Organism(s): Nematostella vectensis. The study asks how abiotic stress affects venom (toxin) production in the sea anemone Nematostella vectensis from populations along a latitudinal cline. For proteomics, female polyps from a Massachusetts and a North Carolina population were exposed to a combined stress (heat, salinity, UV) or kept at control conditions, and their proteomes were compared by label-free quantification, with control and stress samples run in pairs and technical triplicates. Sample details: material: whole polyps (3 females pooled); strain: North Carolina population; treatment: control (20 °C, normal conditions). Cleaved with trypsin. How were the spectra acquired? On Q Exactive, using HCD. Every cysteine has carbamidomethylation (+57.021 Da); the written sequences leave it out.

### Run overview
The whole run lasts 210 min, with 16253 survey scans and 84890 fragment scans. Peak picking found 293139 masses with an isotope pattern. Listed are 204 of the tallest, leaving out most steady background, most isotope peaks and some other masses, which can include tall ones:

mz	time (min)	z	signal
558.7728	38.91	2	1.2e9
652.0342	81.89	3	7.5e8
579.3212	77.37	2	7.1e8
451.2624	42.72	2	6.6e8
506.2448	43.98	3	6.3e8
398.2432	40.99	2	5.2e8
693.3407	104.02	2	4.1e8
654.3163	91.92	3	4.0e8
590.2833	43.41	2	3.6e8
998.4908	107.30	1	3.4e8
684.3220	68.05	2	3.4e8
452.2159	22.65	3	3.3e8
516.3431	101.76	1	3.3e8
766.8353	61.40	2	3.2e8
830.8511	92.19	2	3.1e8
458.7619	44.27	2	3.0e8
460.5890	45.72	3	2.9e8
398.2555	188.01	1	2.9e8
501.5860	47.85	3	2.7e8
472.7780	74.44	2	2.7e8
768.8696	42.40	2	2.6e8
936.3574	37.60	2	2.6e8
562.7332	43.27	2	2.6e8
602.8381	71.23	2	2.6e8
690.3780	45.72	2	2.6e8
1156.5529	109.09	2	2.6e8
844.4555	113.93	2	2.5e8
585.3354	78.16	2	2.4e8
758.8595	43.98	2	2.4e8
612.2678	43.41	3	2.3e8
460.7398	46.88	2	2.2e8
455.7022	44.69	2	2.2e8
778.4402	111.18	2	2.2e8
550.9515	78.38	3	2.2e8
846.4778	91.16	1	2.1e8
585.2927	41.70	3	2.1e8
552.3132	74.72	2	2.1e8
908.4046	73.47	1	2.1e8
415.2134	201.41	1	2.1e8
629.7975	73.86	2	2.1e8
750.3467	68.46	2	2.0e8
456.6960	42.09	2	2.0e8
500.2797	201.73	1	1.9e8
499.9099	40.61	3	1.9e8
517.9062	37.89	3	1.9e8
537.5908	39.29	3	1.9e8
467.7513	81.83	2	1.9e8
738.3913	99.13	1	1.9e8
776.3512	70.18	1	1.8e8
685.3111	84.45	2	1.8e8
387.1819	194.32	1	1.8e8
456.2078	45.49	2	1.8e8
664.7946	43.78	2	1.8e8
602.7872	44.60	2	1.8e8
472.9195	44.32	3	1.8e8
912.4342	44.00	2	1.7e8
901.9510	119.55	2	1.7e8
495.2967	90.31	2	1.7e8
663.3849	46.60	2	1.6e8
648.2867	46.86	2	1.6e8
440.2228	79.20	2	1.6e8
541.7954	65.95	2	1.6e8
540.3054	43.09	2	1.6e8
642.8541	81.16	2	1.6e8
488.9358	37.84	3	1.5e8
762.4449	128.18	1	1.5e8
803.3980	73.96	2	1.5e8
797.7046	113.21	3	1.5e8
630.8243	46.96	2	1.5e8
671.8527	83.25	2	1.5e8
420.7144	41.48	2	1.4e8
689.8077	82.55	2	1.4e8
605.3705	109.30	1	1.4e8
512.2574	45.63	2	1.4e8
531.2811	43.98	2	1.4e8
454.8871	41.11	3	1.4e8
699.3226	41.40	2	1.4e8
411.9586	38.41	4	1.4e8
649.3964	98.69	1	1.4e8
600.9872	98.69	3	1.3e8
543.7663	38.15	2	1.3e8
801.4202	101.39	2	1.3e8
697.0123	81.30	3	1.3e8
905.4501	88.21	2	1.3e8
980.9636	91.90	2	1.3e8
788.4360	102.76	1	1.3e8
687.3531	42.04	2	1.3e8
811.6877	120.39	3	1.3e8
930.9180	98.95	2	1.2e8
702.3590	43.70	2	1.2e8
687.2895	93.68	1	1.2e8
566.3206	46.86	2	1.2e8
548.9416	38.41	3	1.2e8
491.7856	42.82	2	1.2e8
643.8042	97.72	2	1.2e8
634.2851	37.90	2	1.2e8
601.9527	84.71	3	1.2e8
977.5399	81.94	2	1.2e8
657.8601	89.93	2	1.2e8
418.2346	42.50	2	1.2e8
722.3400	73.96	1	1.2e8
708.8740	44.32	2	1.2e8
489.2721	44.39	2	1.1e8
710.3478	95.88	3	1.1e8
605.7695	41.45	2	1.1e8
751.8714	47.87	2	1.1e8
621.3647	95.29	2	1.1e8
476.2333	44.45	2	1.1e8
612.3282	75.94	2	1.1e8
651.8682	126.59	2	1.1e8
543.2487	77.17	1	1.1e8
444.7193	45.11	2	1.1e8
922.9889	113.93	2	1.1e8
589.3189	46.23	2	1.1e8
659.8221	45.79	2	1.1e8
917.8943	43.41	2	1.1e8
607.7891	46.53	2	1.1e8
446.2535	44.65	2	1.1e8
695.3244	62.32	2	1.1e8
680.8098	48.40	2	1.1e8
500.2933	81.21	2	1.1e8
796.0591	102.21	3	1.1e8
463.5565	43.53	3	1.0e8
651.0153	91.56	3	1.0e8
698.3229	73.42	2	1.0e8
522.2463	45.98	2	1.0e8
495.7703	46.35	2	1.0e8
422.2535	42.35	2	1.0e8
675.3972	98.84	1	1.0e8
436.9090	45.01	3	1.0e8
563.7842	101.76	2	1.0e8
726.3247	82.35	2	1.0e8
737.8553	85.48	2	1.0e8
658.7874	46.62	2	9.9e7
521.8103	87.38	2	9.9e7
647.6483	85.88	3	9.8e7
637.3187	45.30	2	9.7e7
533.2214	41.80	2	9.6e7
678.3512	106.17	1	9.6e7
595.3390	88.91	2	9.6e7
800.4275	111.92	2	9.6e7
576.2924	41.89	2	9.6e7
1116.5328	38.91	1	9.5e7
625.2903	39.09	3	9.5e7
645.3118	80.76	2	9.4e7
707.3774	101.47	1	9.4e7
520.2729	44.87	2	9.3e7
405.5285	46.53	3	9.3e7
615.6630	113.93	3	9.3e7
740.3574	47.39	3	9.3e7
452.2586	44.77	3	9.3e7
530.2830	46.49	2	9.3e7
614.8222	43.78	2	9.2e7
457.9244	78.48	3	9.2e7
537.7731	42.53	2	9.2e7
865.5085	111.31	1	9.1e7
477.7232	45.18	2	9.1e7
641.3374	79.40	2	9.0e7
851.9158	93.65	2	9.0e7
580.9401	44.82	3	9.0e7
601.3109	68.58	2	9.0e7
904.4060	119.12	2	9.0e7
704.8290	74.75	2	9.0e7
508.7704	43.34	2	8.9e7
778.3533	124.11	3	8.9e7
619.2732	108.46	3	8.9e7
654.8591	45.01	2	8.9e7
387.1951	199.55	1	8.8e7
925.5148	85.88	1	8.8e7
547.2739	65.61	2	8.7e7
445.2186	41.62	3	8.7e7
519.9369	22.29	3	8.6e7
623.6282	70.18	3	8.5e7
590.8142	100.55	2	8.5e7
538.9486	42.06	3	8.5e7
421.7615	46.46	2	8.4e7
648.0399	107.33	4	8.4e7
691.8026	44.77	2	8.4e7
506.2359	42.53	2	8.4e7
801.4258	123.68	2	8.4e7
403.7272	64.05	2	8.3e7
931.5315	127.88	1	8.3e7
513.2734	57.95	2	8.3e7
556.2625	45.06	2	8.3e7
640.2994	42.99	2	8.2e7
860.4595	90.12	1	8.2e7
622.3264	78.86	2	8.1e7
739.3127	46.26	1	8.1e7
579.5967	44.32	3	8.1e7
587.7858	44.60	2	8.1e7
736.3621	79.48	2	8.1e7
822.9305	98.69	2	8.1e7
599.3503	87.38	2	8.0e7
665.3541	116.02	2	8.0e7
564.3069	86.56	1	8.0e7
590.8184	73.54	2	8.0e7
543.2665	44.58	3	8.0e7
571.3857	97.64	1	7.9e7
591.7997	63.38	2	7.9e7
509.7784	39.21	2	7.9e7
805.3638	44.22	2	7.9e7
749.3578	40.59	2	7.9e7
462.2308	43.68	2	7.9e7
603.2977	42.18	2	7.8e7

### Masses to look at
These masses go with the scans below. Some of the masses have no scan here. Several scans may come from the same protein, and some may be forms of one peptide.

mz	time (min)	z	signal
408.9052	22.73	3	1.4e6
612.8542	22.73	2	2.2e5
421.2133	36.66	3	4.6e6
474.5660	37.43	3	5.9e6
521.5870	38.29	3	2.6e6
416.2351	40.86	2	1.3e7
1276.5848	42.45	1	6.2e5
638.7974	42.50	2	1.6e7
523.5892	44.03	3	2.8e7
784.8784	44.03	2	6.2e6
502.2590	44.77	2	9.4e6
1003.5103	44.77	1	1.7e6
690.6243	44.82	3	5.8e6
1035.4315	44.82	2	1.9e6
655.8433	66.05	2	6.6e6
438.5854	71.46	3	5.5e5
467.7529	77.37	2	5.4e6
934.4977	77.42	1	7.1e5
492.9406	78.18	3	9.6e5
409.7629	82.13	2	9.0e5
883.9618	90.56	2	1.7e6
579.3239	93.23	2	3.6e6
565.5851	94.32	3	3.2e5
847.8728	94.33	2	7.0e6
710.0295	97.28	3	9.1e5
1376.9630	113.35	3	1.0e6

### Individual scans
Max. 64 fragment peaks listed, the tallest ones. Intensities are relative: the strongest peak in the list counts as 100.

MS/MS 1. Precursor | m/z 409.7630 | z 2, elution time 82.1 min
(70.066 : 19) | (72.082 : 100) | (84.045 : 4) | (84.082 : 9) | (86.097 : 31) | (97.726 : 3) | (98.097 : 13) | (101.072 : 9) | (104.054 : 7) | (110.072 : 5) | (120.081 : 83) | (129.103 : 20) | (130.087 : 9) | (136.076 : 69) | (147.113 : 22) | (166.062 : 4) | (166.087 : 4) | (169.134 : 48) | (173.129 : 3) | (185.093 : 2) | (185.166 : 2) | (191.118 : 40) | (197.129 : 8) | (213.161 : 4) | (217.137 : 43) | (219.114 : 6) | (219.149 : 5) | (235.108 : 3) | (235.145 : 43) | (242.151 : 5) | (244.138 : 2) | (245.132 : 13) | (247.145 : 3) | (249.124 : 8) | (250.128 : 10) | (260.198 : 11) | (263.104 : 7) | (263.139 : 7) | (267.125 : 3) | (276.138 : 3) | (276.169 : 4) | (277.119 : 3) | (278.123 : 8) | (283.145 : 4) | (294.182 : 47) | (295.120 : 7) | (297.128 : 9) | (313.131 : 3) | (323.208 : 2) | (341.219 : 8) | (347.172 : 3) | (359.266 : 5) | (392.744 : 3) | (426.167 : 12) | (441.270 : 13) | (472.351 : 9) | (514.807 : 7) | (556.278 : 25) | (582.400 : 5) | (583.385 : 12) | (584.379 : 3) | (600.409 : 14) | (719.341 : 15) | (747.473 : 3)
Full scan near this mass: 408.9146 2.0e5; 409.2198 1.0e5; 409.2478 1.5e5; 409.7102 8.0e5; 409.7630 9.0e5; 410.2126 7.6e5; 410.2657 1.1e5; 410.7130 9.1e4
Assignments: 147.11 -> y1+ +K; 260.20 -> y2+ +L; 359.27 -> y3+ +V; 472.35 -> y4+ +L; 600.41 -> y5+ +Q; 747.47 -> y6+ +F; 219.11 -> b2+ +AF; 347.17 -> b3+ +Q; 129.10 -> y1-H2O+; 130.09 -> y1-NH3+; 583.39 -> y5-NH3+; 191.12 -> a2+; 341.22 -> internal QLV; 72.08 -> Imm-V; 84.05 -> Imm-Q-NH3; 84.08 -> Imm-K-NH3; 86.10 -> Imm-L/I; 101.07 -> Imm-Q; 120.08 -> Imm-F
First choice: AFQLVLK, probability 95%
Source protein: Actin-related protein 2/3 complex subunit 5 (NEMVEDRAFT_v1g182709, A7RWB9)

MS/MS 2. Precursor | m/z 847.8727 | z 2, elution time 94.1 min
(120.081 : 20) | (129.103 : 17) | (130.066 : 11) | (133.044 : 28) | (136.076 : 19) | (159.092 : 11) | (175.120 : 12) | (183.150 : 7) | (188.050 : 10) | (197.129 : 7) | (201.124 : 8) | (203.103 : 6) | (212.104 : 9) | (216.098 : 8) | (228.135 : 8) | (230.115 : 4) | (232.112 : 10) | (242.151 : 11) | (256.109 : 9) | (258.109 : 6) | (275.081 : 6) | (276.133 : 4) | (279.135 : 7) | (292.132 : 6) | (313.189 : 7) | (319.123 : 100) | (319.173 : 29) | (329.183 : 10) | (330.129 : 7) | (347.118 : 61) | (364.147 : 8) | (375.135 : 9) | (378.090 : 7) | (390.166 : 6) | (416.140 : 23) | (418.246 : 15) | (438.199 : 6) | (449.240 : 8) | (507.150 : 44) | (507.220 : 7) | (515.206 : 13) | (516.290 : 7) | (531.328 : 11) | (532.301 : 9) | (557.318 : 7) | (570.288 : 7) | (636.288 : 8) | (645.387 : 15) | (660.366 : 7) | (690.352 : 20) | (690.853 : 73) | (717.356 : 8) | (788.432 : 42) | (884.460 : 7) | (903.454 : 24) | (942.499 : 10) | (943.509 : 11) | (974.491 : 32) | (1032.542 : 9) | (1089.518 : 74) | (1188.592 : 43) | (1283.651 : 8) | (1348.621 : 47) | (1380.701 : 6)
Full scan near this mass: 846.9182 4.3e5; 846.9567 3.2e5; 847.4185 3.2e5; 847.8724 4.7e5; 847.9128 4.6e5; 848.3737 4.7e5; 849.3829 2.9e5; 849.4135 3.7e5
Assignments: 175.12 -> y1+ +R; 319.17 -> y3+ +GS; 418.25 -> y4+ +V; 531.33 -> y5+ +L; 660.37 -> y6+ +E; 788.43 -> y8+ +GA; 903.45 -> y9+ +D; 974.49 -> y10+ +A; 1089.52 -> y11+ +D; 1188.59 -> y12+ +V; 1348.62 -> y13+ +C; 347.12 -> b2+ +CW; 507.15 -> b3+ +C; 133.04 -> a1+; 319.12 -> a2+; 258.11 -> internal GAE; 375.14 -> internal CVD; 159.09 -> Imm-W
First choice: CWCVDADGAELVGSR, probability 99%
Source protein: Thyroglobulin type-1 domain-containing protein (NEMVEDRAFT_v1g113598, A7SCV6)

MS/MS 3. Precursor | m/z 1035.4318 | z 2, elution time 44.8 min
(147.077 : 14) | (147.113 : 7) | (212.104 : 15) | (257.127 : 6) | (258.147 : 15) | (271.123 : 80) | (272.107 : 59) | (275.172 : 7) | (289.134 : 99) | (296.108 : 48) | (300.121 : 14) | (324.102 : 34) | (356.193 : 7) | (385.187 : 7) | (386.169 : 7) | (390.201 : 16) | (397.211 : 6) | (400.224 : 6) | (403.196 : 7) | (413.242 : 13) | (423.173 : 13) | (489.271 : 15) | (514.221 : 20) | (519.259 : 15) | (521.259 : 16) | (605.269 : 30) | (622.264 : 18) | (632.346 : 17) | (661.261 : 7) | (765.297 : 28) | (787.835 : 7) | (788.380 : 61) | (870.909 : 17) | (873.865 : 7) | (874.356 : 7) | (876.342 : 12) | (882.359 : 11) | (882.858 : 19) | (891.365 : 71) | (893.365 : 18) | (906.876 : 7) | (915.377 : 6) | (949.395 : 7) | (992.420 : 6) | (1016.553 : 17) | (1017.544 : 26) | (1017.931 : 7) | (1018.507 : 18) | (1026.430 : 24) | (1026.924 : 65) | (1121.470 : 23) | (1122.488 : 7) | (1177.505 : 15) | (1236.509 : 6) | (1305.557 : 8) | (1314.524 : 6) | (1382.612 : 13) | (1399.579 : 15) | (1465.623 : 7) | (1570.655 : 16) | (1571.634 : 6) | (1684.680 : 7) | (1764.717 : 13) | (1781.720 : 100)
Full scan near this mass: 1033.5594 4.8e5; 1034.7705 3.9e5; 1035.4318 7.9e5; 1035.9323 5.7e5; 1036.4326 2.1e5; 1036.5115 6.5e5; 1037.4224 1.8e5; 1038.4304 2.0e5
Assignments: 605.27 -> y6+; 765.30 -> y7+ +C; 893.37 -> y8+ +Q; 992.42 -> y9+ +V; 1121.47 -> y10+ +E; 1236.51 -> y11+ +D; 1399.58 -> y12+ +Y; 1684.68 -> y15+ +NGN; 1781.72 -> y16+ +P; 891.37 -> y16++; 289.13 -> b2+ +CK; 949.40 -> b8+; 1177.51 -> b10+ +EV; 1305.56 -> b11+ +Q; 873.87 -> b15++; 876.34 -> y8-NH3+; 1764.72 -> y16-NH3+; 882.36 -> y16-H2O++; 882.86 -> y16-NH3++; 271.12 -> b2-H2O+; 272.11 -> b2-NH3+; 915.38 -> b16-H2O++; 1026.43 -> precursor-H2O++; 1026.92 -> precursor-NH3++; 212.10 -> internal PN; 661.26 -> internal PNGNYD
First choice: CKPNGNYDEVQCHGSTGF, probability 99%
Source protein: Thyroglobulin type-1 domain-containing protein (NEMVEDRAFT_v1g113598, A7SCV6)

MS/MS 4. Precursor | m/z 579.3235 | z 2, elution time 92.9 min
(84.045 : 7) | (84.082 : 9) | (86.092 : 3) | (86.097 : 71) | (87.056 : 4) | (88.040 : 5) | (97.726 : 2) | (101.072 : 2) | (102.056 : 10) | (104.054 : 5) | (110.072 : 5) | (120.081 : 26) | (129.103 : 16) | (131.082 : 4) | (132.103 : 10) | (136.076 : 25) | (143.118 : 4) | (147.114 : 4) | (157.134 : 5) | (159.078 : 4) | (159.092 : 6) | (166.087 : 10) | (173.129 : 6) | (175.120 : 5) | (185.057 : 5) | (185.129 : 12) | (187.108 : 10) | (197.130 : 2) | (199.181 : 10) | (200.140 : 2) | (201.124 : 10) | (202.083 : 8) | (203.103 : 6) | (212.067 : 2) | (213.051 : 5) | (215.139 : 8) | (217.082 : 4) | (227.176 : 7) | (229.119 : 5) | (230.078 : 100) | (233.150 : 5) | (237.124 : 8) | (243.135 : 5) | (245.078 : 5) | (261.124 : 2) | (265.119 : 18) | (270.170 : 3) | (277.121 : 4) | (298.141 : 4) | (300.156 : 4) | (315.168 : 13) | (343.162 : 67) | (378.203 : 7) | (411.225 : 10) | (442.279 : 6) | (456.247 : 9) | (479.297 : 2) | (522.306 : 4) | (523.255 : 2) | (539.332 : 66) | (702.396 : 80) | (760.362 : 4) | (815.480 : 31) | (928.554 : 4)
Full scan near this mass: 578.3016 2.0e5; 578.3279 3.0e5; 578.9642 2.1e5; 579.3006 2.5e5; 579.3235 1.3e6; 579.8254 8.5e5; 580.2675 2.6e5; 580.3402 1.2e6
Assignments: 175.12 -> y1+ +R; 442.28 -> y4+ +PIG; 539.33 -> y5+ +P; 270.17 -> y5++; 702.40 -> y6+ +Y; 815.48 -> y7+ +I; 230.08 -> b2+ +DN; 343.16 -> b3+ +L; 456.25 -> b4+ +I; 522.31 -> y5-NH3+; 212.07 -> b2-H2O+; 213.05 -> b2-NH3+; 88.04 -> a1+; 202.08 -> a2+; 315.17 -> a3+; 199.18 -> internal LI-CO; 227.18 -> internal LI; 261.12 -> internal YP; 86.10 -> Imm-L/I; 87.06 -> Imm-N; 136.08 -> Imm-Y
First choice: DNLIYPPIGR, probability 99%
Source protein: Thyroglobulin type-1 domain-containing protein (NEMVEDRAFT_v1g113598, A7SCV6)

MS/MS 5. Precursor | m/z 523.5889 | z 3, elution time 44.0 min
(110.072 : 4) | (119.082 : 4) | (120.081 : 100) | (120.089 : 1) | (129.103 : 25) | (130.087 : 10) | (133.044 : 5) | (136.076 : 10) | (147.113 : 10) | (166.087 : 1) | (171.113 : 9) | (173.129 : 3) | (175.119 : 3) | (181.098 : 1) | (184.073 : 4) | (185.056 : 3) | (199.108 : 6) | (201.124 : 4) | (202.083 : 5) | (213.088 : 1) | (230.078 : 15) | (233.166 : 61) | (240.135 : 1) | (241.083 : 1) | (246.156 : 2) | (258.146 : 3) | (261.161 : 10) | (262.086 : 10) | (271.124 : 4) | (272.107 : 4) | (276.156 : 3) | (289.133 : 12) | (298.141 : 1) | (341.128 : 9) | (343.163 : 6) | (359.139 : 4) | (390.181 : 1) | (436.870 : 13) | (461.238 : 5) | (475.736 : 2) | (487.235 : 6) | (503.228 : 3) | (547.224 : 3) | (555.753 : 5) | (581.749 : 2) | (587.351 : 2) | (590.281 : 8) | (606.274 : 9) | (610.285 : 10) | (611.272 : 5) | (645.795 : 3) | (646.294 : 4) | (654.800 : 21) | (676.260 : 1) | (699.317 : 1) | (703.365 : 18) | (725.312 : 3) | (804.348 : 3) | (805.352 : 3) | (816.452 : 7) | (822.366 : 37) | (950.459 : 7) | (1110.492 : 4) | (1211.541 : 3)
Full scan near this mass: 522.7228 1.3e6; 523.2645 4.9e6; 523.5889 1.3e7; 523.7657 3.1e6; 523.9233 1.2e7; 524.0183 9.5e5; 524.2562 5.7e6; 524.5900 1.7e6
Assignments: 147.11 -> y1+ +K; 276.16 -> y2+ +E; 610.29 -> y5+ +GNY; 725.31 -> y6+ +D; 822.37 -> y7+ +P; 950.46 -> y8+ +K; 475.74 -> y8++; 1110.49 -> y9+ +C; 555.75 -> y9++; 1211.54 -> y10+ +T; 606.27 -> y10++; 654.80 -> y11++ +P; 436.87 -> y11+++; 261.16 -> b2+ +FL; 129.10 -> y1-H2O+; 130.09 -> y1-NH3+; 258.15 -> y2-H2O+; 804.35 -> y7-H2O+; 645.80 -> y11-H2O++; 233.17 -> a2+; 171.11 -> internal PT-CO; 181.10 -> internal PT-H2O; 199.11 -> internal PT; 213.09 -> internal PD; 262.09 -> internal TC; 289.13 -> internal CK; 341.13 -> internal PTC-H2O; 359.14 -> internal PTC; 390.18 -> internal TCK; 487.24 -> internal PTCK; 676.26 -> internal PDGNYE; 699.32 -> internal PTCKPD; 120.08 -> Imm-F; 133.04 -> Imm-C(cam); 136.08 -> Imm-Y; 646.29 -> y11-H2O++ isotope
First choice: FLPTCKPDGNYEK, probability 99%
Source protein: Thyroglobulin type-1 domain-containing protein (NEMVEDRAFT_v1g113598, A7SCV6)

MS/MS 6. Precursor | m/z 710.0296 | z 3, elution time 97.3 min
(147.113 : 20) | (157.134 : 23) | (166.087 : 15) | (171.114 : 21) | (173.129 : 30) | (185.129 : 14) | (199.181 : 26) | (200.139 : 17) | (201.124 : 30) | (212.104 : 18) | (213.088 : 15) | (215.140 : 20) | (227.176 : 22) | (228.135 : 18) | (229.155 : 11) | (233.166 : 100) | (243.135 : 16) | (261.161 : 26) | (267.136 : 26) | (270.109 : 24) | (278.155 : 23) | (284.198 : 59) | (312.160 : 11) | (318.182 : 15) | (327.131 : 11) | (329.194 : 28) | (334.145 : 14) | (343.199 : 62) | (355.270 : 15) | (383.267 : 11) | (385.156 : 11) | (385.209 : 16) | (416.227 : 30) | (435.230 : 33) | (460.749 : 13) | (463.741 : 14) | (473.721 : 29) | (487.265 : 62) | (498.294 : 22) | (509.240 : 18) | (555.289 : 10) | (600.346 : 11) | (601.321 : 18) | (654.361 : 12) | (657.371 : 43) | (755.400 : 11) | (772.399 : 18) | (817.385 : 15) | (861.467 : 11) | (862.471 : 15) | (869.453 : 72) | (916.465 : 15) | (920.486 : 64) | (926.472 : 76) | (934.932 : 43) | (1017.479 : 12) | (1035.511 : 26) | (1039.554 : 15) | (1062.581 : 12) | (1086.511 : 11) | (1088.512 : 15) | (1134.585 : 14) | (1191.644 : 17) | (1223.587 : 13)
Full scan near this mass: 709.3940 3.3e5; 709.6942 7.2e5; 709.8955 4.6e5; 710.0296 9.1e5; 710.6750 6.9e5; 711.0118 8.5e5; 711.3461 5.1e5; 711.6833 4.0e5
Assignments: 329.19 -> y3+ +PGR; 416.23 -> y4+ +S; 487.27 -> y5+ +A; 600.35 -> y6+ +I; 657.37 -> y7+ +G; 772.40 -> y8+ +D; 869.45 -> y9+ +P; 435.23 -> y9++; 926.47 -> y10+ +G; 463.74 -> y10++; 1039.55 -> y11+ +L; 201.12 -> b2+ +TV; 817.39 -> b7+; 1017.48 -> b9+ +EA; 1088.51 -> b10+ +A; 173.13 -> a2+; 270.11 -> internal GPD; 327.13 -> internal GPDG; 385.21 -> internal LEAA
First choice: TVCQSQLEAALGPDGIASPGR via the M+1 peak, probability 99%
Source protein: Thyroglobulin type-1 domain-containing protein (NEMVEDRAFT_v1g113598, A7SCV6)

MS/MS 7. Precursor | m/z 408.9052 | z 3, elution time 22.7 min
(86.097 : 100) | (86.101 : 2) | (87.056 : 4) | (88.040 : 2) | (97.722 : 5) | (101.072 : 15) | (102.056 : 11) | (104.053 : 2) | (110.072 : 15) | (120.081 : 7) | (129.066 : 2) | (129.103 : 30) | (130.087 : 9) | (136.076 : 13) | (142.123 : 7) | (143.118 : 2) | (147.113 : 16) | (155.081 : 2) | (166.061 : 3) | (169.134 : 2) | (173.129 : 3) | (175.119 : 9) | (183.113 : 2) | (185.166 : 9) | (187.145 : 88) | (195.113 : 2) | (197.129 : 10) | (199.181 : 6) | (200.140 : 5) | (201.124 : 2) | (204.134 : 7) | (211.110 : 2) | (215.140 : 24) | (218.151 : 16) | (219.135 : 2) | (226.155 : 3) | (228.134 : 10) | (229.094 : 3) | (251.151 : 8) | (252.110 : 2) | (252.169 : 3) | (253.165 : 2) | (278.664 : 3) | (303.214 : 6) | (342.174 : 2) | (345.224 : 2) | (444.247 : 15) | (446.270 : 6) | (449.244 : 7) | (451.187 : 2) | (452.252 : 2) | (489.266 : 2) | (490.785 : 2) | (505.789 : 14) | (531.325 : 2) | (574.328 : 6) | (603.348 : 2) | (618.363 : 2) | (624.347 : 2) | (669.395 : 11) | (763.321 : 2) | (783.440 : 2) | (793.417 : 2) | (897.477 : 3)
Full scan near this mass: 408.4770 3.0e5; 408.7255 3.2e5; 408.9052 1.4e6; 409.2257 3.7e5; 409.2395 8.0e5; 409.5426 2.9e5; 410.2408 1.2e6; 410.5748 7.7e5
Assignments: 147.11 -> y1+ +K; 218.15 -> y2+ +A; 444.25 -> y4+ +PE; 669.40 -> y6+ +PK; 783.44 -> y7+ +N; 897.48 -> y8+ +N; 449.24 -> y8++; 505.79 -> y9++ +I; 215.14 -> b2+ +TI; 129.10 -> y1-H2O+; 130.09 -> y1-NH3+; 200.14 -> y2-H2O+; 201.12 -> y2-NH3+; 197.13 -> b2-H2O+; 187.15 -> a2+; 226.16 -> internal PK; 228.13 -> internal IN; 229.09 -> internal NN; 452.25 -> internal PKPE; 86.10 -> Imm-L/I; 87.06 -> Imm-N; 102.06 -> Imm-E
First choice: TIINNPKPEAK, probability 99%
Source protein: Hsp90 chaperone protein kinase-targeting subunit (NEMVEDRAFT_v1g208718, A7S970)

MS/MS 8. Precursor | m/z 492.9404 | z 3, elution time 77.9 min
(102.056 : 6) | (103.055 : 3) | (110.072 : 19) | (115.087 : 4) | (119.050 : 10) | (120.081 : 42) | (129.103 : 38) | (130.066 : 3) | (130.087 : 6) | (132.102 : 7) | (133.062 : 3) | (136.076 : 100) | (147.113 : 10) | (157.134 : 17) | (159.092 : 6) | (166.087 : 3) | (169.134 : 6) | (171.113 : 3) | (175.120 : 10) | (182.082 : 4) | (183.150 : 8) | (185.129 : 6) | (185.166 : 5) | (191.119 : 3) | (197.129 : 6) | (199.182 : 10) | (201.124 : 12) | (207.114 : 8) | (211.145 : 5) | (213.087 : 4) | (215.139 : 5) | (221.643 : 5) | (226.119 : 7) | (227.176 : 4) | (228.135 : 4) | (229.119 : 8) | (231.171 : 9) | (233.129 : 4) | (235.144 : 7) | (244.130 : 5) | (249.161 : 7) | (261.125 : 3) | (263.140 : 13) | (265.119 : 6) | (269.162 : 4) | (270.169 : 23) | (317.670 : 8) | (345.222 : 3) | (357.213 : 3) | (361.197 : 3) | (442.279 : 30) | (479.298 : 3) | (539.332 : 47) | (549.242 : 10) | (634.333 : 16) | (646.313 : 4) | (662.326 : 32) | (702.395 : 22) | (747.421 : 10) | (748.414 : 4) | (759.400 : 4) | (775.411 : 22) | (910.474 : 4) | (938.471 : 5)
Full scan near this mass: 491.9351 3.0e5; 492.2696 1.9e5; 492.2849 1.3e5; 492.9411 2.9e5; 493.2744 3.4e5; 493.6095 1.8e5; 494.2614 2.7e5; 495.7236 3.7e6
Against scan 4, the neutral mass is about 319.17 Da heavier. Shared peaks include scan 4's y1+, y4+, y5+, y5++ and y6+. Moved by the same mass: that scan's b2+ to 549.24 (b4+ here), b3+ to 662.33 (b5+ here), b4+ to 775.41 (b6+ here).
Assignments: 175.12 -> y1+ +R; 345.22 -> y3+ +IG; 442.28 -> y4+ +P; 221.64 -> y4++; 539.33 -> y5+ +P; 270.17 -> y5++; 702.40 -> y6+ +Y; 549.24 -> b4+; 662.33 -> b5+ +L; 775.41 -> b6+ +I; 938.47 -> b7+ +Y; 634.33 -> a5+; 747.42 -> a6+; 910.47 -> a7+; 171.11 -> internal IG; 183.15 -> internal PI-CO; 199.18 -> internal LI-CO; 211.15 -> internal PI; 227.18 -> internal LI; 228.14 -> internal NL; 233.13 -> internal YP-CO; 261.13 -> internal YP; 136.08 -> Imm-Y
First choice: YRDNLIYPPIGR, probability 99%
Source protein: Thyroglobulin type-1 domain-containing protein (NEMVEDRAFT_v1g113598, A7SCV6)

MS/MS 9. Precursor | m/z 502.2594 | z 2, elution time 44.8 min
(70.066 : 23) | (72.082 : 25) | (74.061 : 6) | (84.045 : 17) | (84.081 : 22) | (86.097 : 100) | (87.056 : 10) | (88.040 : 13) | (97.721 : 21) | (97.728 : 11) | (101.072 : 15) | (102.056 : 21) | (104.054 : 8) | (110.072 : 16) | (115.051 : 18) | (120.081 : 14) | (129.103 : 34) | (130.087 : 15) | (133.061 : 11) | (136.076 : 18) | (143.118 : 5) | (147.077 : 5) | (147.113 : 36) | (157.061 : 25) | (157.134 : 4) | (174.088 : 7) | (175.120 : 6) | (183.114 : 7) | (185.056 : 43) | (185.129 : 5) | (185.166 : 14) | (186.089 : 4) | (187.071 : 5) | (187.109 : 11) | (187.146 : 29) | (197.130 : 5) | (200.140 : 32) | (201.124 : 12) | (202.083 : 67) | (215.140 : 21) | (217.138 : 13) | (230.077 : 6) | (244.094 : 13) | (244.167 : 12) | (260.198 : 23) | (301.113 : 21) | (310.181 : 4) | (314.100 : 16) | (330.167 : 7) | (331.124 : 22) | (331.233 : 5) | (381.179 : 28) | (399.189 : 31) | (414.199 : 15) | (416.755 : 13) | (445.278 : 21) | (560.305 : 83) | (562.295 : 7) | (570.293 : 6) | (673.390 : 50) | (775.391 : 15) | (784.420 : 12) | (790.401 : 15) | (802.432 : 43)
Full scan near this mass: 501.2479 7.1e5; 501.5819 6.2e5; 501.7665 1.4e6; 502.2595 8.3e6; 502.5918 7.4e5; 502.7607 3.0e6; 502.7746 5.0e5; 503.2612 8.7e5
Assignments: 147.11 -> y1+ +K; 260.20 -> y2+ +L; 331.23 -> y3+ +A; 445.28 -> y4+ +N; 560.31 -> y5+ +D; 673.39 -> y6+ +I; 802.43 -> y7+ +E; 202.08 -> b2+ +SN; 331.12 -> b3+ +E; 129.10 -> y1-H2O+; 130.09 -> y1-NH3+; 784.42 -> y7-H2O+; 185.06 -> b2-NH3+; 314.10 -> b3-NH3+; 174.09 -> a2+; 157.13 -> internal AL-CO; 185.13 -> internal AL; 186.09 -> internal NA; 230.08 -> internal DN; 244.09 -> internal NE; 301.11 -> internal DNA; 414.20 -> internal IDNA; 84.05 -> Imm-E-H2O; 84.08 -> Imm-K-NH3; 86.10 -> Imm-L/I; 87.06 -> Imm-N; 88.04 -> Imm-D; 102.06 -> Imm-E
First choice: SNEIDNALK, probability 99%
Source protein: Actin-related protein 2/3 complex subunit 5 (NEMVEDRAFT_v1g182709, A7RWB9)

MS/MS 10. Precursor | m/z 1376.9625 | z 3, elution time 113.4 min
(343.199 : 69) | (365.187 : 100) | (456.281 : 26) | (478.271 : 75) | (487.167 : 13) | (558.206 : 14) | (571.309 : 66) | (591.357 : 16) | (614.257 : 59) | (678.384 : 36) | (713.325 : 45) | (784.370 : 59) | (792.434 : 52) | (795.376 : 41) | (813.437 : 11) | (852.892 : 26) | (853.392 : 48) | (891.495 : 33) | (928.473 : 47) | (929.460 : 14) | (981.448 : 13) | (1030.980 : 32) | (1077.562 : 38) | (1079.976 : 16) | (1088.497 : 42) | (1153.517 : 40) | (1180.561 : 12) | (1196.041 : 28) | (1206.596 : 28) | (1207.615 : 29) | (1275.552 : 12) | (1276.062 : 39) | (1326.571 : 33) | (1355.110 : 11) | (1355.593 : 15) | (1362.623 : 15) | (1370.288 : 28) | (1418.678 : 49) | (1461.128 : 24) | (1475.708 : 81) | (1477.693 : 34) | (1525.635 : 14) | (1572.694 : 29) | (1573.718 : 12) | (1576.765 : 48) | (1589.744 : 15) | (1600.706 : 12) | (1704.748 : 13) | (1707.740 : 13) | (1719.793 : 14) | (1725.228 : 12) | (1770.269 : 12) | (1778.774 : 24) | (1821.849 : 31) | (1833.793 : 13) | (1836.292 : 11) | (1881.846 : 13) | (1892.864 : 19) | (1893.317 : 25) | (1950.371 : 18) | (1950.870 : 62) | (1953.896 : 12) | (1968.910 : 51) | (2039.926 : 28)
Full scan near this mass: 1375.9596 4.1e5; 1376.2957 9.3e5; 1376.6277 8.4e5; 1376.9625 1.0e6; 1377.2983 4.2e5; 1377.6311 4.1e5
Assignments: 365.19 -> y3+ +MSK; 478.27 -> y4+ +L; 591.36 -> y5+ +L; 678.38 -> y6+ +S; 792.43 -> y7+ +N; 891.50 -> y8+ +V; 1077.56 -> y10+ +GE; 1206.60 -> y11+ +E; 1418.68 -> y13+ +PD; 1475.71 -> y14+ +G; 1576.77 -> y15+ +T; 1821.85 -> y18+ +GGM; 1950.87 -> y19+ +E; 1326.57 -> y25++; 343.20 -> b3+ +KVD; 456.28 -> b4+ +I; 571.31 -> b5+ +D; 813.44 -> b7+ +EL; 928.47 -> b8+ +D; 1589.74 -> b13+; 795.38 -> b13++; 1704.75 -> b14+ +D; 852.89 -> b14++; 1833.79 -> b15+ +E; 981.45 -> b16++ +Q; 1030.98 -> b17++ +V; 1088.50 -> b18++ +D; 1275.55 -> b22++; 1153.52 -> b10-H2O+; 1572.69 -> b13-NH3+; 1079.98 -> b18-NH3++; 1370.29 -> precursor-NH3+++; 853.39 -> b14++ isotope; 1276.06 -> b22++ isotope
First choice: KVDIDELDENRFDDEQVDEGGMTGPDEGEVNSLLMSK via the M+3 peak, probability 80%; or KVDIDELDENRFDDEQ[Deamidated]VDEGGMTGPDEGEVNSLLMSK via the M+2 peak, probability 15%
Source protein: Actin-related protein 2/3 complex subunit 5 (NEMVEDRAFT_v1g182709, A7RWB9)

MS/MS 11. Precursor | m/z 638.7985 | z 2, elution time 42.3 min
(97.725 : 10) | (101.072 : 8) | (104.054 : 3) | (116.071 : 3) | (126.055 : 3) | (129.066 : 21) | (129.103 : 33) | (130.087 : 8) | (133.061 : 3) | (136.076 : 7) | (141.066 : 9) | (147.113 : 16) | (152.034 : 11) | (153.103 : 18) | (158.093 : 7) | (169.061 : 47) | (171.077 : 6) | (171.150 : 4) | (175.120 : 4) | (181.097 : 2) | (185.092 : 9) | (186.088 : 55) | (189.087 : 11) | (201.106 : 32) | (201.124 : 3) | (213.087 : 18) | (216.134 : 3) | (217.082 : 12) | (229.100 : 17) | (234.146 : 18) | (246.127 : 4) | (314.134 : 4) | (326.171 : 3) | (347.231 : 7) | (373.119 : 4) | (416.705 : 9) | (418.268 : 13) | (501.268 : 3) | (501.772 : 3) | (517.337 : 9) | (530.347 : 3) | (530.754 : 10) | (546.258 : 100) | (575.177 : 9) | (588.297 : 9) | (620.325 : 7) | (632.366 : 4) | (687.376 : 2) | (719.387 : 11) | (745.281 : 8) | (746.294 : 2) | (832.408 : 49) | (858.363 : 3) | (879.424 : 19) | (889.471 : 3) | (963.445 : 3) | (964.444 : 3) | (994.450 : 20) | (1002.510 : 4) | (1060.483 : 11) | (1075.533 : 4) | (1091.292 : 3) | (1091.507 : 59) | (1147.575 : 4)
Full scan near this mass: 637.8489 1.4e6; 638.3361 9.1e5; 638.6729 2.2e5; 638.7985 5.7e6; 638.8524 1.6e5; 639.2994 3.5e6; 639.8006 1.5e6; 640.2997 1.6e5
Assignments: 147.11 -> y1+ +K; 234.15 -> y2+ +S; 347.23 -> y3+ +L; 418.27 -> y4+ +A; 517.34 -> y5+ +V; 632.37 -> y6+ +D; 879.42 -> y8+ +CS; 994.45 -> y9+ +D; 1091.51 -> y10+ +P; 546.26 -> y10++; 186.09 -> b2+ +GQ; 129.10 -> y1-H2O+; 130.09 -> y1-NH3+; 216.13 -> y2-H2O+; 169.06 -> b2-NH3+; 158.09 -> a2+; 185.09 -> internal PD-CO; 201.12 -> internal LS; 213.09 -> internal PD; 373.12 -> internal PDC; 575.18 -> internal PDCSD; 101.07 -> Imm-Q
First choice: GQPDCSDVALSK, probability 99%
Source protein: Thyroglobulin type-1 domain-containing protein (NEMVEDRAFT_v1g113598, A7SCV6)

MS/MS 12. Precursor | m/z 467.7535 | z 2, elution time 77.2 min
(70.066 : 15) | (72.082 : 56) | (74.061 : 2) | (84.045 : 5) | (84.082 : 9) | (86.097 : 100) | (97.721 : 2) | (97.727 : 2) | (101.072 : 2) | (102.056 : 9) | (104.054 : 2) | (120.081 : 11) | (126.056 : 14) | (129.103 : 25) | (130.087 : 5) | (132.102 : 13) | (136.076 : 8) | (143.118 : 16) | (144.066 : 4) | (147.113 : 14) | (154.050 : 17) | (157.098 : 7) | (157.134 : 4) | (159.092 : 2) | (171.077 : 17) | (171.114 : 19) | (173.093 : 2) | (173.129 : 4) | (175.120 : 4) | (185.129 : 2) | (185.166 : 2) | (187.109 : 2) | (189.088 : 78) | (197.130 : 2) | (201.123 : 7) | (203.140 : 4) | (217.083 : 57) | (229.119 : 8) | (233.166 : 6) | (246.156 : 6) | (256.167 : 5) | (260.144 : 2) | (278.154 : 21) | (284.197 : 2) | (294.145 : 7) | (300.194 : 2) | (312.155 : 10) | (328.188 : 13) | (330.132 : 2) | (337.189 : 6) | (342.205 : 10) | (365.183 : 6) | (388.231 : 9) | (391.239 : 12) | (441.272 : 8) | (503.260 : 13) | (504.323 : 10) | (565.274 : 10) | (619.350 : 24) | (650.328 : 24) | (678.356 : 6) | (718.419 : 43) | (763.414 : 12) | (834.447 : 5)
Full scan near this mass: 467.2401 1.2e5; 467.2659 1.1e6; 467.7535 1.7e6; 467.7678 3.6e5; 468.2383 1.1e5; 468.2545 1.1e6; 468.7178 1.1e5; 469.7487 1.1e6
Assignments: 147.11 -> y1+ +K; 278.15 -> y2+ +M; 391.24 -> y3+ +L; 504.32 -> y4+ +I; 619.35 -> y5+ +D; 718.42 -> y6+ +V; 217.08 -> b2+ +SE; 129.10 -> y1-H2O+; 130.09 -> y1-NH3+; 260.14 -> y2-H2O+; 189.09 -> a2+; 201.12 -> internal EV-CO; 229.12 -> internal EV; 328.19 -> internal VDI; 342.21 -> internal DIL; 441.27 -> internal VDIL; 72.08 -> Imm-V; 84.05 -> Imm-E-H2O; 84.08 -> Imm-K-NH3; 86.10 -> Imm-L/I; 102.06 -> Imm-E; 104.05 -> Imm-M
First choice: SEVDILMK, probability 99%
Source protein: Actin-related protein 2/3 complex subunit 5 (NEMVEDRAFT_v1g182709, A7RWB9)

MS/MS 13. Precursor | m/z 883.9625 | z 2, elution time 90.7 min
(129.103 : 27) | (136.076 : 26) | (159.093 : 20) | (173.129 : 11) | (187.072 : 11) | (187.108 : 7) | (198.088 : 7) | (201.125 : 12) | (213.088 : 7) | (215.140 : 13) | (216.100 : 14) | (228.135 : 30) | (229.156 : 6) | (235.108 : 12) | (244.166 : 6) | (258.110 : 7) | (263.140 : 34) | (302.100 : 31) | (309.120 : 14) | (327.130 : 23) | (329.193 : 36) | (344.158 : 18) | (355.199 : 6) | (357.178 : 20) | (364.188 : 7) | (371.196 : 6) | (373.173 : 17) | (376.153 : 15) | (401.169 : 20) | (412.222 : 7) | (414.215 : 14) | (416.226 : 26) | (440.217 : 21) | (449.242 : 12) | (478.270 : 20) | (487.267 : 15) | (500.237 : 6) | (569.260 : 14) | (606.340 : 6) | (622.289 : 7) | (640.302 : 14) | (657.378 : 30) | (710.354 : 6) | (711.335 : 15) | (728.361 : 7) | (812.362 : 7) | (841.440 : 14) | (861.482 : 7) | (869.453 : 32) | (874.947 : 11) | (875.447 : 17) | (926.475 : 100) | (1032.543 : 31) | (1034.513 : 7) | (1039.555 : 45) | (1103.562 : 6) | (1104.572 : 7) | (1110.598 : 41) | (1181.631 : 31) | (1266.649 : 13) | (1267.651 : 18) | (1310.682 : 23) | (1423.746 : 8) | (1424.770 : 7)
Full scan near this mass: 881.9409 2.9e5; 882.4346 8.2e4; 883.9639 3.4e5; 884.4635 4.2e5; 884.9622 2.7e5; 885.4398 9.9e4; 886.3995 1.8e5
Assignments: 329.19 -> y3+ +PGR; 416.23 -> y4+ +S; 487.27 -> y5+ +A; 657.38 -> y7+ +GI; 869.45 -> y9+ +PD; 926.48 -> y10+ +G; 1039.56 -> y11+ +L; 1110.60 -> y12+ +A; 1181.63 -> y13+ +A; 1310.68 -> y14+ +E; 1423.75 -> y15+ +L; 216.10 -> b2+ +QS; 344.16 -> b3+ +Q; 728.36 -> b7+; 841.44 -> b8+ +L; 198.09 -> b2-H2O+; 327.13 -> b3-NH3+; 440.22 -> b4-NH3+; 569.26 -> b5-NH3+; 640.30 -> b6-NH3+; 710.35 -> b7-H2O+; 711.34 -> b7-NH3+; 874.95 -> precursor-H2O++; 875.45 -> precursor-NH3++; 213.09 -> internal PD; 357.18 -> internal DGIA; 371.20 -> internal QLE
First choice: QSQLEAALGPDGIASPGR, probability 99%
Source protein: Thyroglobulin type-1 domain-containing protein (NEMVEDRAFT_v1g113598, A7SCV6)

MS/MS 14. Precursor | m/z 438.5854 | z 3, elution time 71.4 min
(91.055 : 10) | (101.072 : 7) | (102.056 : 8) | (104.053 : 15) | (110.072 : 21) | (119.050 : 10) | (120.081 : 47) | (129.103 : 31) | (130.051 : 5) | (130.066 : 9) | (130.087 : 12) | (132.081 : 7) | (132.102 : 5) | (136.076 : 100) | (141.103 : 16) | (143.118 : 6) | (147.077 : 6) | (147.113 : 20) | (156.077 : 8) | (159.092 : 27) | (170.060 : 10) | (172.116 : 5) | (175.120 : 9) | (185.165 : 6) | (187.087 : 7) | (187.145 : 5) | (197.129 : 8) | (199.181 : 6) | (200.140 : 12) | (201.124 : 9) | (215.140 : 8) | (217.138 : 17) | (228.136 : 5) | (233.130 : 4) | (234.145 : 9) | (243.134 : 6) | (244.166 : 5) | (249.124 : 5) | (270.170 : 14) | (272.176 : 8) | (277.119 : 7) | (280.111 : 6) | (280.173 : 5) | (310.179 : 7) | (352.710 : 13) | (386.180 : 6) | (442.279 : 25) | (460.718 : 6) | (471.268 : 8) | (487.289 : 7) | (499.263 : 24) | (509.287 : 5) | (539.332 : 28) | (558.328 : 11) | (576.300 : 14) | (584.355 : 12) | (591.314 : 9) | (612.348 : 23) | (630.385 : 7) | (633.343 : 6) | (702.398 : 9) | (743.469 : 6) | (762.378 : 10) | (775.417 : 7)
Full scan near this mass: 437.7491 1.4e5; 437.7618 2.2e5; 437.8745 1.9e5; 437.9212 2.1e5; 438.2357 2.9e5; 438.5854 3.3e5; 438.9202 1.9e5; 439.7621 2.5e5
Compared with scan 4, the neutral mass is about 156.10 Da heavier. Recurring here: that scan's y1+, y4+, y5+, y5++ and y6+. Shifted by that mass: scan 4's b2+ to 386.18 (b3+ here), b3+ to 499.26 (b4+ here), b4+ to 612.35 (b5+ here).
Assignments: 175.12 -> y1+ +R; 442.28 -> y4+ +PIG; 539.33 -> y5+ +P; 270.17 -> y5++; 702.40 -> y6+ +Y; 386.18 -> b3+ +RDN; 499.26 -> b4+ +L; 612.35 -> b5+ +I; 775.42 -> b6+ +Y; 471.27 -> a4+; 584.36 -> a5+; 136.08 -> Imm-Y
First choice: RDNLIYPPIGR, probability 99%
Source protein: Thyroglobulin type-1 domain-containing protein (NEMVEDRAFT_v1g113598, A7SCV6)

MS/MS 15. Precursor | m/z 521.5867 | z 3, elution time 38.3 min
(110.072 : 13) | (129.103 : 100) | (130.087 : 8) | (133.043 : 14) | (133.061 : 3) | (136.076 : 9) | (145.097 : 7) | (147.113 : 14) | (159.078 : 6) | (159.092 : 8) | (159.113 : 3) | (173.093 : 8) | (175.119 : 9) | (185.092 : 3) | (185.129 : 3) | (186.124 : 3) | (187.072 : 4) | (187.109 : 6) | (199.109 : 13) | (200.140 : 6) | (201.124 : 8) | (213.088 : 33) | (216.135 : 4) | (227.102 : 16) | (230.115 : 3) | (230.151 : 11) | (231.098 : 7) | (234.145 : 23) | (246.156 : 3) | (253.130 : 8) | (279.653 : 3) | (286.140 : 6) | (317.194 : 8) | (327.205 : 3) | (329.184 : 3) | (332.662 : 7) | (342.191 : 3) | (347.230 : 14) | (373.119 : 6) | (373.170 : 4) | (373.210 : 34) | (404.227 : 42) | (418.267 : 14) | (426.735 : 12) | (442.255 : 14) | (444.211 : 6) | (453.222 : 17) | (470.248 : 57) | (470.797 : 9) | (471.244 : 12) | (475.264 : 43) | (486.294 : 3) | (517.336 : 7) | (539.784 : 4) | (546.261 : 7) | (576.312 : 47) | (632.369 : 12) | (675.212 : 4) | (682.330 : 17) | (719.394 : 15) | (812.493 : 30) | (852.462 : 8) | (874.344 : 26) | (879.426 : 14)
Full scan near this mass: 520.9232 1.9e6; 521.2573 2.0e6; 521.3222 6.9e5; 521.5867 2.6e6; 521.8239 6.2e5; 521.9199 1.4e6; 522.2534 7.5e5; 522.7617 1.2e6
Assignments: 147.11 -> y1+ +K; 234.15 -> y2+ +S; 347.23 -> y3+ +L; 418.27 -> y4+ +A; 517.34 -> y5+ +V; 632.37 -> y6+ +D; 719.39 -> y7+ +S; 879.43 -> y8+ +C; 546.26 -> y10++ +PD; 342.19 -> b3+ +QRG; 470.25 -> b4+ +Q; 682.33 -> b6+ +PD; 129.10 -> y1-H2O+; 130.09 -> y1-NH3+; 216.14 -> y2-H2O+; 201.12 -> y4-NH3++; 453.22 -> b4-NH3+; 332.66 -> b6-H2O++; 442.26 -> a4+; 286.14 -> internal DVA; 373.12 -> internal PDC; 373.17 -> internal SDVA; 133.04 -> Imm-C(cam)
First choice: QRGQPDCSDVALSK via the M+2 peak, probability 90%
Source protein: Thyroglobulin type-1 domain-containing protein (NEMVEDRAFT_v1g113598, A7SCV6)

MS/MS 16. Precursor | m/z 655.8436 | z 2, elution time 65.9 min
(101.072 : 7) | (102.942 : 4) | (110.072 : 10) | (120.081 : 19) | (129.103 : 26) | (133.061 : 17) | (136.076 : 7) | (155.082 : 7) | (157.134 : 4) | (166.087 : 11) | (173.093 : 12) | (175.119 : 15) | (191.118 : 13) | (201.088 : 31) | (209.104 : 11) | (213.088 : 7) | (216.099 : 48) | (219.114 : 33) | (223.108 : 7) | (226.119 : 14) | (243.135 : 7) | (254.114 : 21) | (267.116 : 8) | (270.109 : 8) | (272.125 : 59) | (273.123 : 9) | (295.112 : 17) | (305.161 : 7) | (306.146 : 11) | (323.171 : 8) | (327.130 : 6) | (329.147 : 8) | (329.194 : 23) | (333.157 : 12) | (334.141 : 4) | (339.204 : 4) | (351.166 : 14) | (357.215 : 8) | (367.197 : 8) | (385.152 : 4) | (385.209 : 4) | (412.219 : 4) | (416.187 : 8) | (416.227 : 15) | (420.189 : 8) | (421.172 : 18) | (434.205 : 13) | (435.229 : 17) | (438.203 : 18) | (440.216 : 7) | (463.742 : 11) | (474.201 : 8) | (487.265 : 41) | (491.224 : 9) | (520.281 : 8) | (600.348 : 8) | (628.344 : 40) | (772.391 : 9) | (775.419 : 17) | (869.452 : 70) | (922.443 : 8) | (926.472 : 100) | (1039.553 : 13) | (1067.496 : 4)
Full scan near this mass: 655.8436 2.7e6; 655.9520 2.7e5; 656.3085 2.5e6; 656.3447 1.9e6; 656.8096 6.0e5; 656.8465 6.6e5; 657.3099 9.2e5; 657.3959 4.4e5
Relative to scan 13, this peptide measures about 456.24 Da lighter. Shared peaks include scan 13's y3+, y4+, y5+, y9+, y10+ and y11+. Shifted by that mass: that scan's b7+ to 272.13 (b3+ here), b8+ to 385.21 (b4+ here).
Assignments: 175.12 -> y1+ +R; 329.19 -> y3+ +PG; 416.23 -> y4+ +S; 487.27 -> y5+ +A; 600.35 -> y6+ +I; 772.39 -> y8+ +DG; 869.45 -> y9+ +P; 435.23 -> y9++; 926.47 -> y10+ +G; 463.74 -> y10++; 1039.55 -> y11+ +L; 520.28 -> y11++; 201.09 -> b2+ +EA; 272.13 -> b3+ +A; 385.21 -> b4+ +L; 254.11 -> b3-H2O+; 367.20 -> b4-H2O+; 173.09 -> a2+; 357.22 -> a4+; 155.08 -> internal GP; 213.09 -> internal PD; 270.11 -> internal GPD; 327.13 -> internal GPDG; 339.20 -> internal ALGP
First choice: EAALGPDGIASPGR, probability 99%
Source protein: Thyroglobulin type-1 domain-containing protein (NEMVEDRAFT_v1g113598, A7SCV6)

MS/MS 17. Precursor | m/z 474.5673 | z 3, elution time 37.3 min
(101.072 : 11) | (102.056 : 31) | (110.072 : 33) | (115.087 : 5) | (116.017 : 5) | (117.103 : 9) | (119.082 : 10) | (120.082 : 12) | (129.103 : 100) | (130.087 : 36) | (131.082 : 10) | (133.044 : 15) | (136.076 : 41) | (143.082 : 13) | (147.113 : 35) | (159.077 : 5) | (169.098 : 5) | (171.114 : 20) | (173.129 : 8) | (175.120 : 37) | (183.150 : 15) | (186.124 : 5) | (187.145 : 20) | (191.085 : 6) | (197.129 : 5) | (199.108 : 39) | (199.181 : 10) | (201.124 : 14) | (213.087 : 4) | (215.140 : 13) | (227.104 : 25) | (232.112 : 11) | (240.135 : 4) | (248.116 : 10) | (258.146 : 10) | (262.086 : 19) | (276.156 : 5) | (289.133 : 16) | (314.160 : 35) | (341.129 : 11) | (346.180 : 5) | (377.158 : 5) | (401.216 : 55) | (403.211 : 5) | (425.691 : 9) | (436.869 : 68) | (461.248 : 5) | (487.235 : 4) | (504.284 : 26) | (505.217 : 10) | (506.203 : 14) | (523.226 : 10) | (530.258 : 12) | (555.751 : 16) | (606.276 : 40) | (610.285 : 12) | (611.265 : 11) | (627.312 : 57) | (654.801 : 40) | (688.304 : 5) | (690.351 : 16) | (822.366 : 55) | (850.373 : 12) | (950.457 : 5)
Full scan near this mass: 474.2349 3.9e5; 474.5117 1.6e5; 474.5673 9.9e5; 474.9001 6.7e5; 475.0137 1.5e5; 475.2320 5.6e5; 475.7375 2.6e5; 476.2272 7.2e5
Relative to scan 5, this peptide measures about 147.06 Da lighter. Recurring here: that scan's y2+, y5+, y7+, y8+, y9++, y10++, y11++ and y11+++.
Assignments: 147.11 -> y1+ +K; 276.16 -> y2+ +E; 610.29 -> y5+ +GNY; 822.37 -> y7+ +PD; 950.46 -> y8+ +K; 555.75 -> y9++ +C; 606.28 -> y10++ +T; 654.80 -> y11++ +P; 436.87 -> y11+++; 129.10 -> y1-H2O+; 130.09 -> y1-NH3+; 258.15 -> y2-H2O+; 183.15 -> a2+; 487.24 -> internal PTCK; 102.06 -> Imm-E; 133.04 -> Imm-C(cam); 136.08 -> Imm-Y
First choice: LPTCKPDGNYEK, probability 99%
Source protein: Thyroglobulin type-1 domain-containing protein (NEMVEDRAFT_v1g113598, A7SCV6)

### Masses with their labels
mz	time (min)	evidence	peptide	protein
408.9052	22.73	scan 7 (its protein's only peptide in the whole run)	TIINNPKPEAK	Hsp90 chaperone protein kinase-targeting subunit (A7S970) (rests on one peptide)
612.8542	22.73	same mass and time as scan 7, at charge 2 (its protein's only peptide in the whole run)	TIINNPKPEAK	Hsp90 chaperone protein kinase-targeting subunit (A7S970) (rests on one peptide)
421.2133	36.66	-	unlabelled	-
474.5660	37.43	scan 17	LPTCKPDGNYEK	Thyroglobulin type-1 domain-containing protein (A7SCV6)
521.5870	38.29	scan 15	QRGQPDCSDVALSK via the M+2 peak	Thyroglobulin type-1 domain-containing protein (A7SCV6)
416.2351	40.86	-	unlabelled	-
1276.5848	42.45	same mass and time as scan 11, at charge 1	GQPDCSDVALSK	Thyroglobulin type-1 domain-containing protein (A7SCV6)
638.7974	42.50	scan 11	GQPDCSDVALSK	Thyroglobulin type-1 domain-containing protein (A7SCV6)
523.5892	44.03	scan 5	FLPTCKPDGNYEK	Thyroglobulin type-1 domain-containing protein (A7SCV6)
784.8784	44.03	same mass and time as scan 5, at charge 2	FLPTCKPDGNYEK	Thyroglobulin type-1 domain-containing protein (A7SCV6)
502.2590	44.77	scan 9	SNEIDNALK	Actin-related protein 2/3 complex subunit 5 (A7RWB9)
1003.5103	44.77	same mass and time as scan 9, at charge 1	SNEIDNALK	Actin-related protein 2/3 complex subunit 5 (A7RWB9)
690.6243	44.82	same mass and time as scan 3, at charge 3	CKPNGNYDEVQCHGSTGF	Thyroglobulin type-1 domain-containing protein (A7SCV6)
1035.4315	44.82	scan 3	CKPNGNYDEVQCHGSTGF	Thyroglobulin type-1 domain-containing protein (A7SCV6)
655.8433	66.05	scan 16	EAALGPDGIASPGR	Thyroglobulin type-1 domain-containing protein (A7SCV6)
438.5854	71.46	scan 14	RDNLIYPPIGR	Thyroglobulin type-1 domain-containing protein (A7SCV6)
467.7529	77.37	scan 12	SEVDILMK	Actin-related protein 2/3 complex subunit 5 (A7RWB9)
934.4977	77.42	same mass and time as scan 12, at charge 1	SEVDILMK	Actin-related protein 2/3 complex subunit 5 (A7RWB9)
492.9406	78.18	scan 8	YRDNLIYPPIGR	Thyroglobulin type-1 domain-containing protein (A7SCV6)
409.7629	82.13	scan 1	AFQLVLK	Actin-related protein 2/3 complex subunit 5 (A7RWB9)
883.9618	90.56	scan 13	QSQLEAALGPDGIASPGR	Thyroglobulin type-1 domain-containing protein (A7SCV6)
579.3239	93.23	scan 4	DNLIYPPIGR	Thyroglobulin type-1 domain-containing protein (A7SCV6)
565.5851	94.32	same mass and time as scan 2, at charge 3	CWCVDADGAELVGSR	Thyroglobulin type-1 domain-containing protein (A7SCV6)
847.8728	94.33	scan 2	CWCVDADGAELVGSR	Thyroglobulin type-1 domain-containing protein (A7SCV6)
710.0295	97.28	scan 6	TVCQSQLEAALGPDGIASPGR via the M+1 peak	Thyroglobulin type-1 domain-containing protein (A7SCV6)
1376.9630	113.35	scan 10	KVDIDELDENRFDDEQVDEGGMTGPDEGEVNSLLMSK via the M+3 peak (uncertain)	Actin-related protein 2/3 complex subunit 5 (A7RWB9)

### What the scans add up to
- Scans 1, 9, 10 and 12: 4 peptides of Actin-related protein 2/3 complex subunit 5 (NEMVEDRAFT_v1g182709, A7RWB9). These scans cover residues 12-48, 74-80, 87-95 and 100-107 of its 150 residues.
- Scans 2, 3, 4, 5, 6, 8, 11, 13, 14, 15, 16 and 17: 12 peptides of Thyroglobulin type-1 domain-containing protein (NEMVEDRAFT_v1g113598, A7SCV6). These scans cover residues 8-25, 55-75, 114-127, 132-156 and 166-180 of its 194 residues.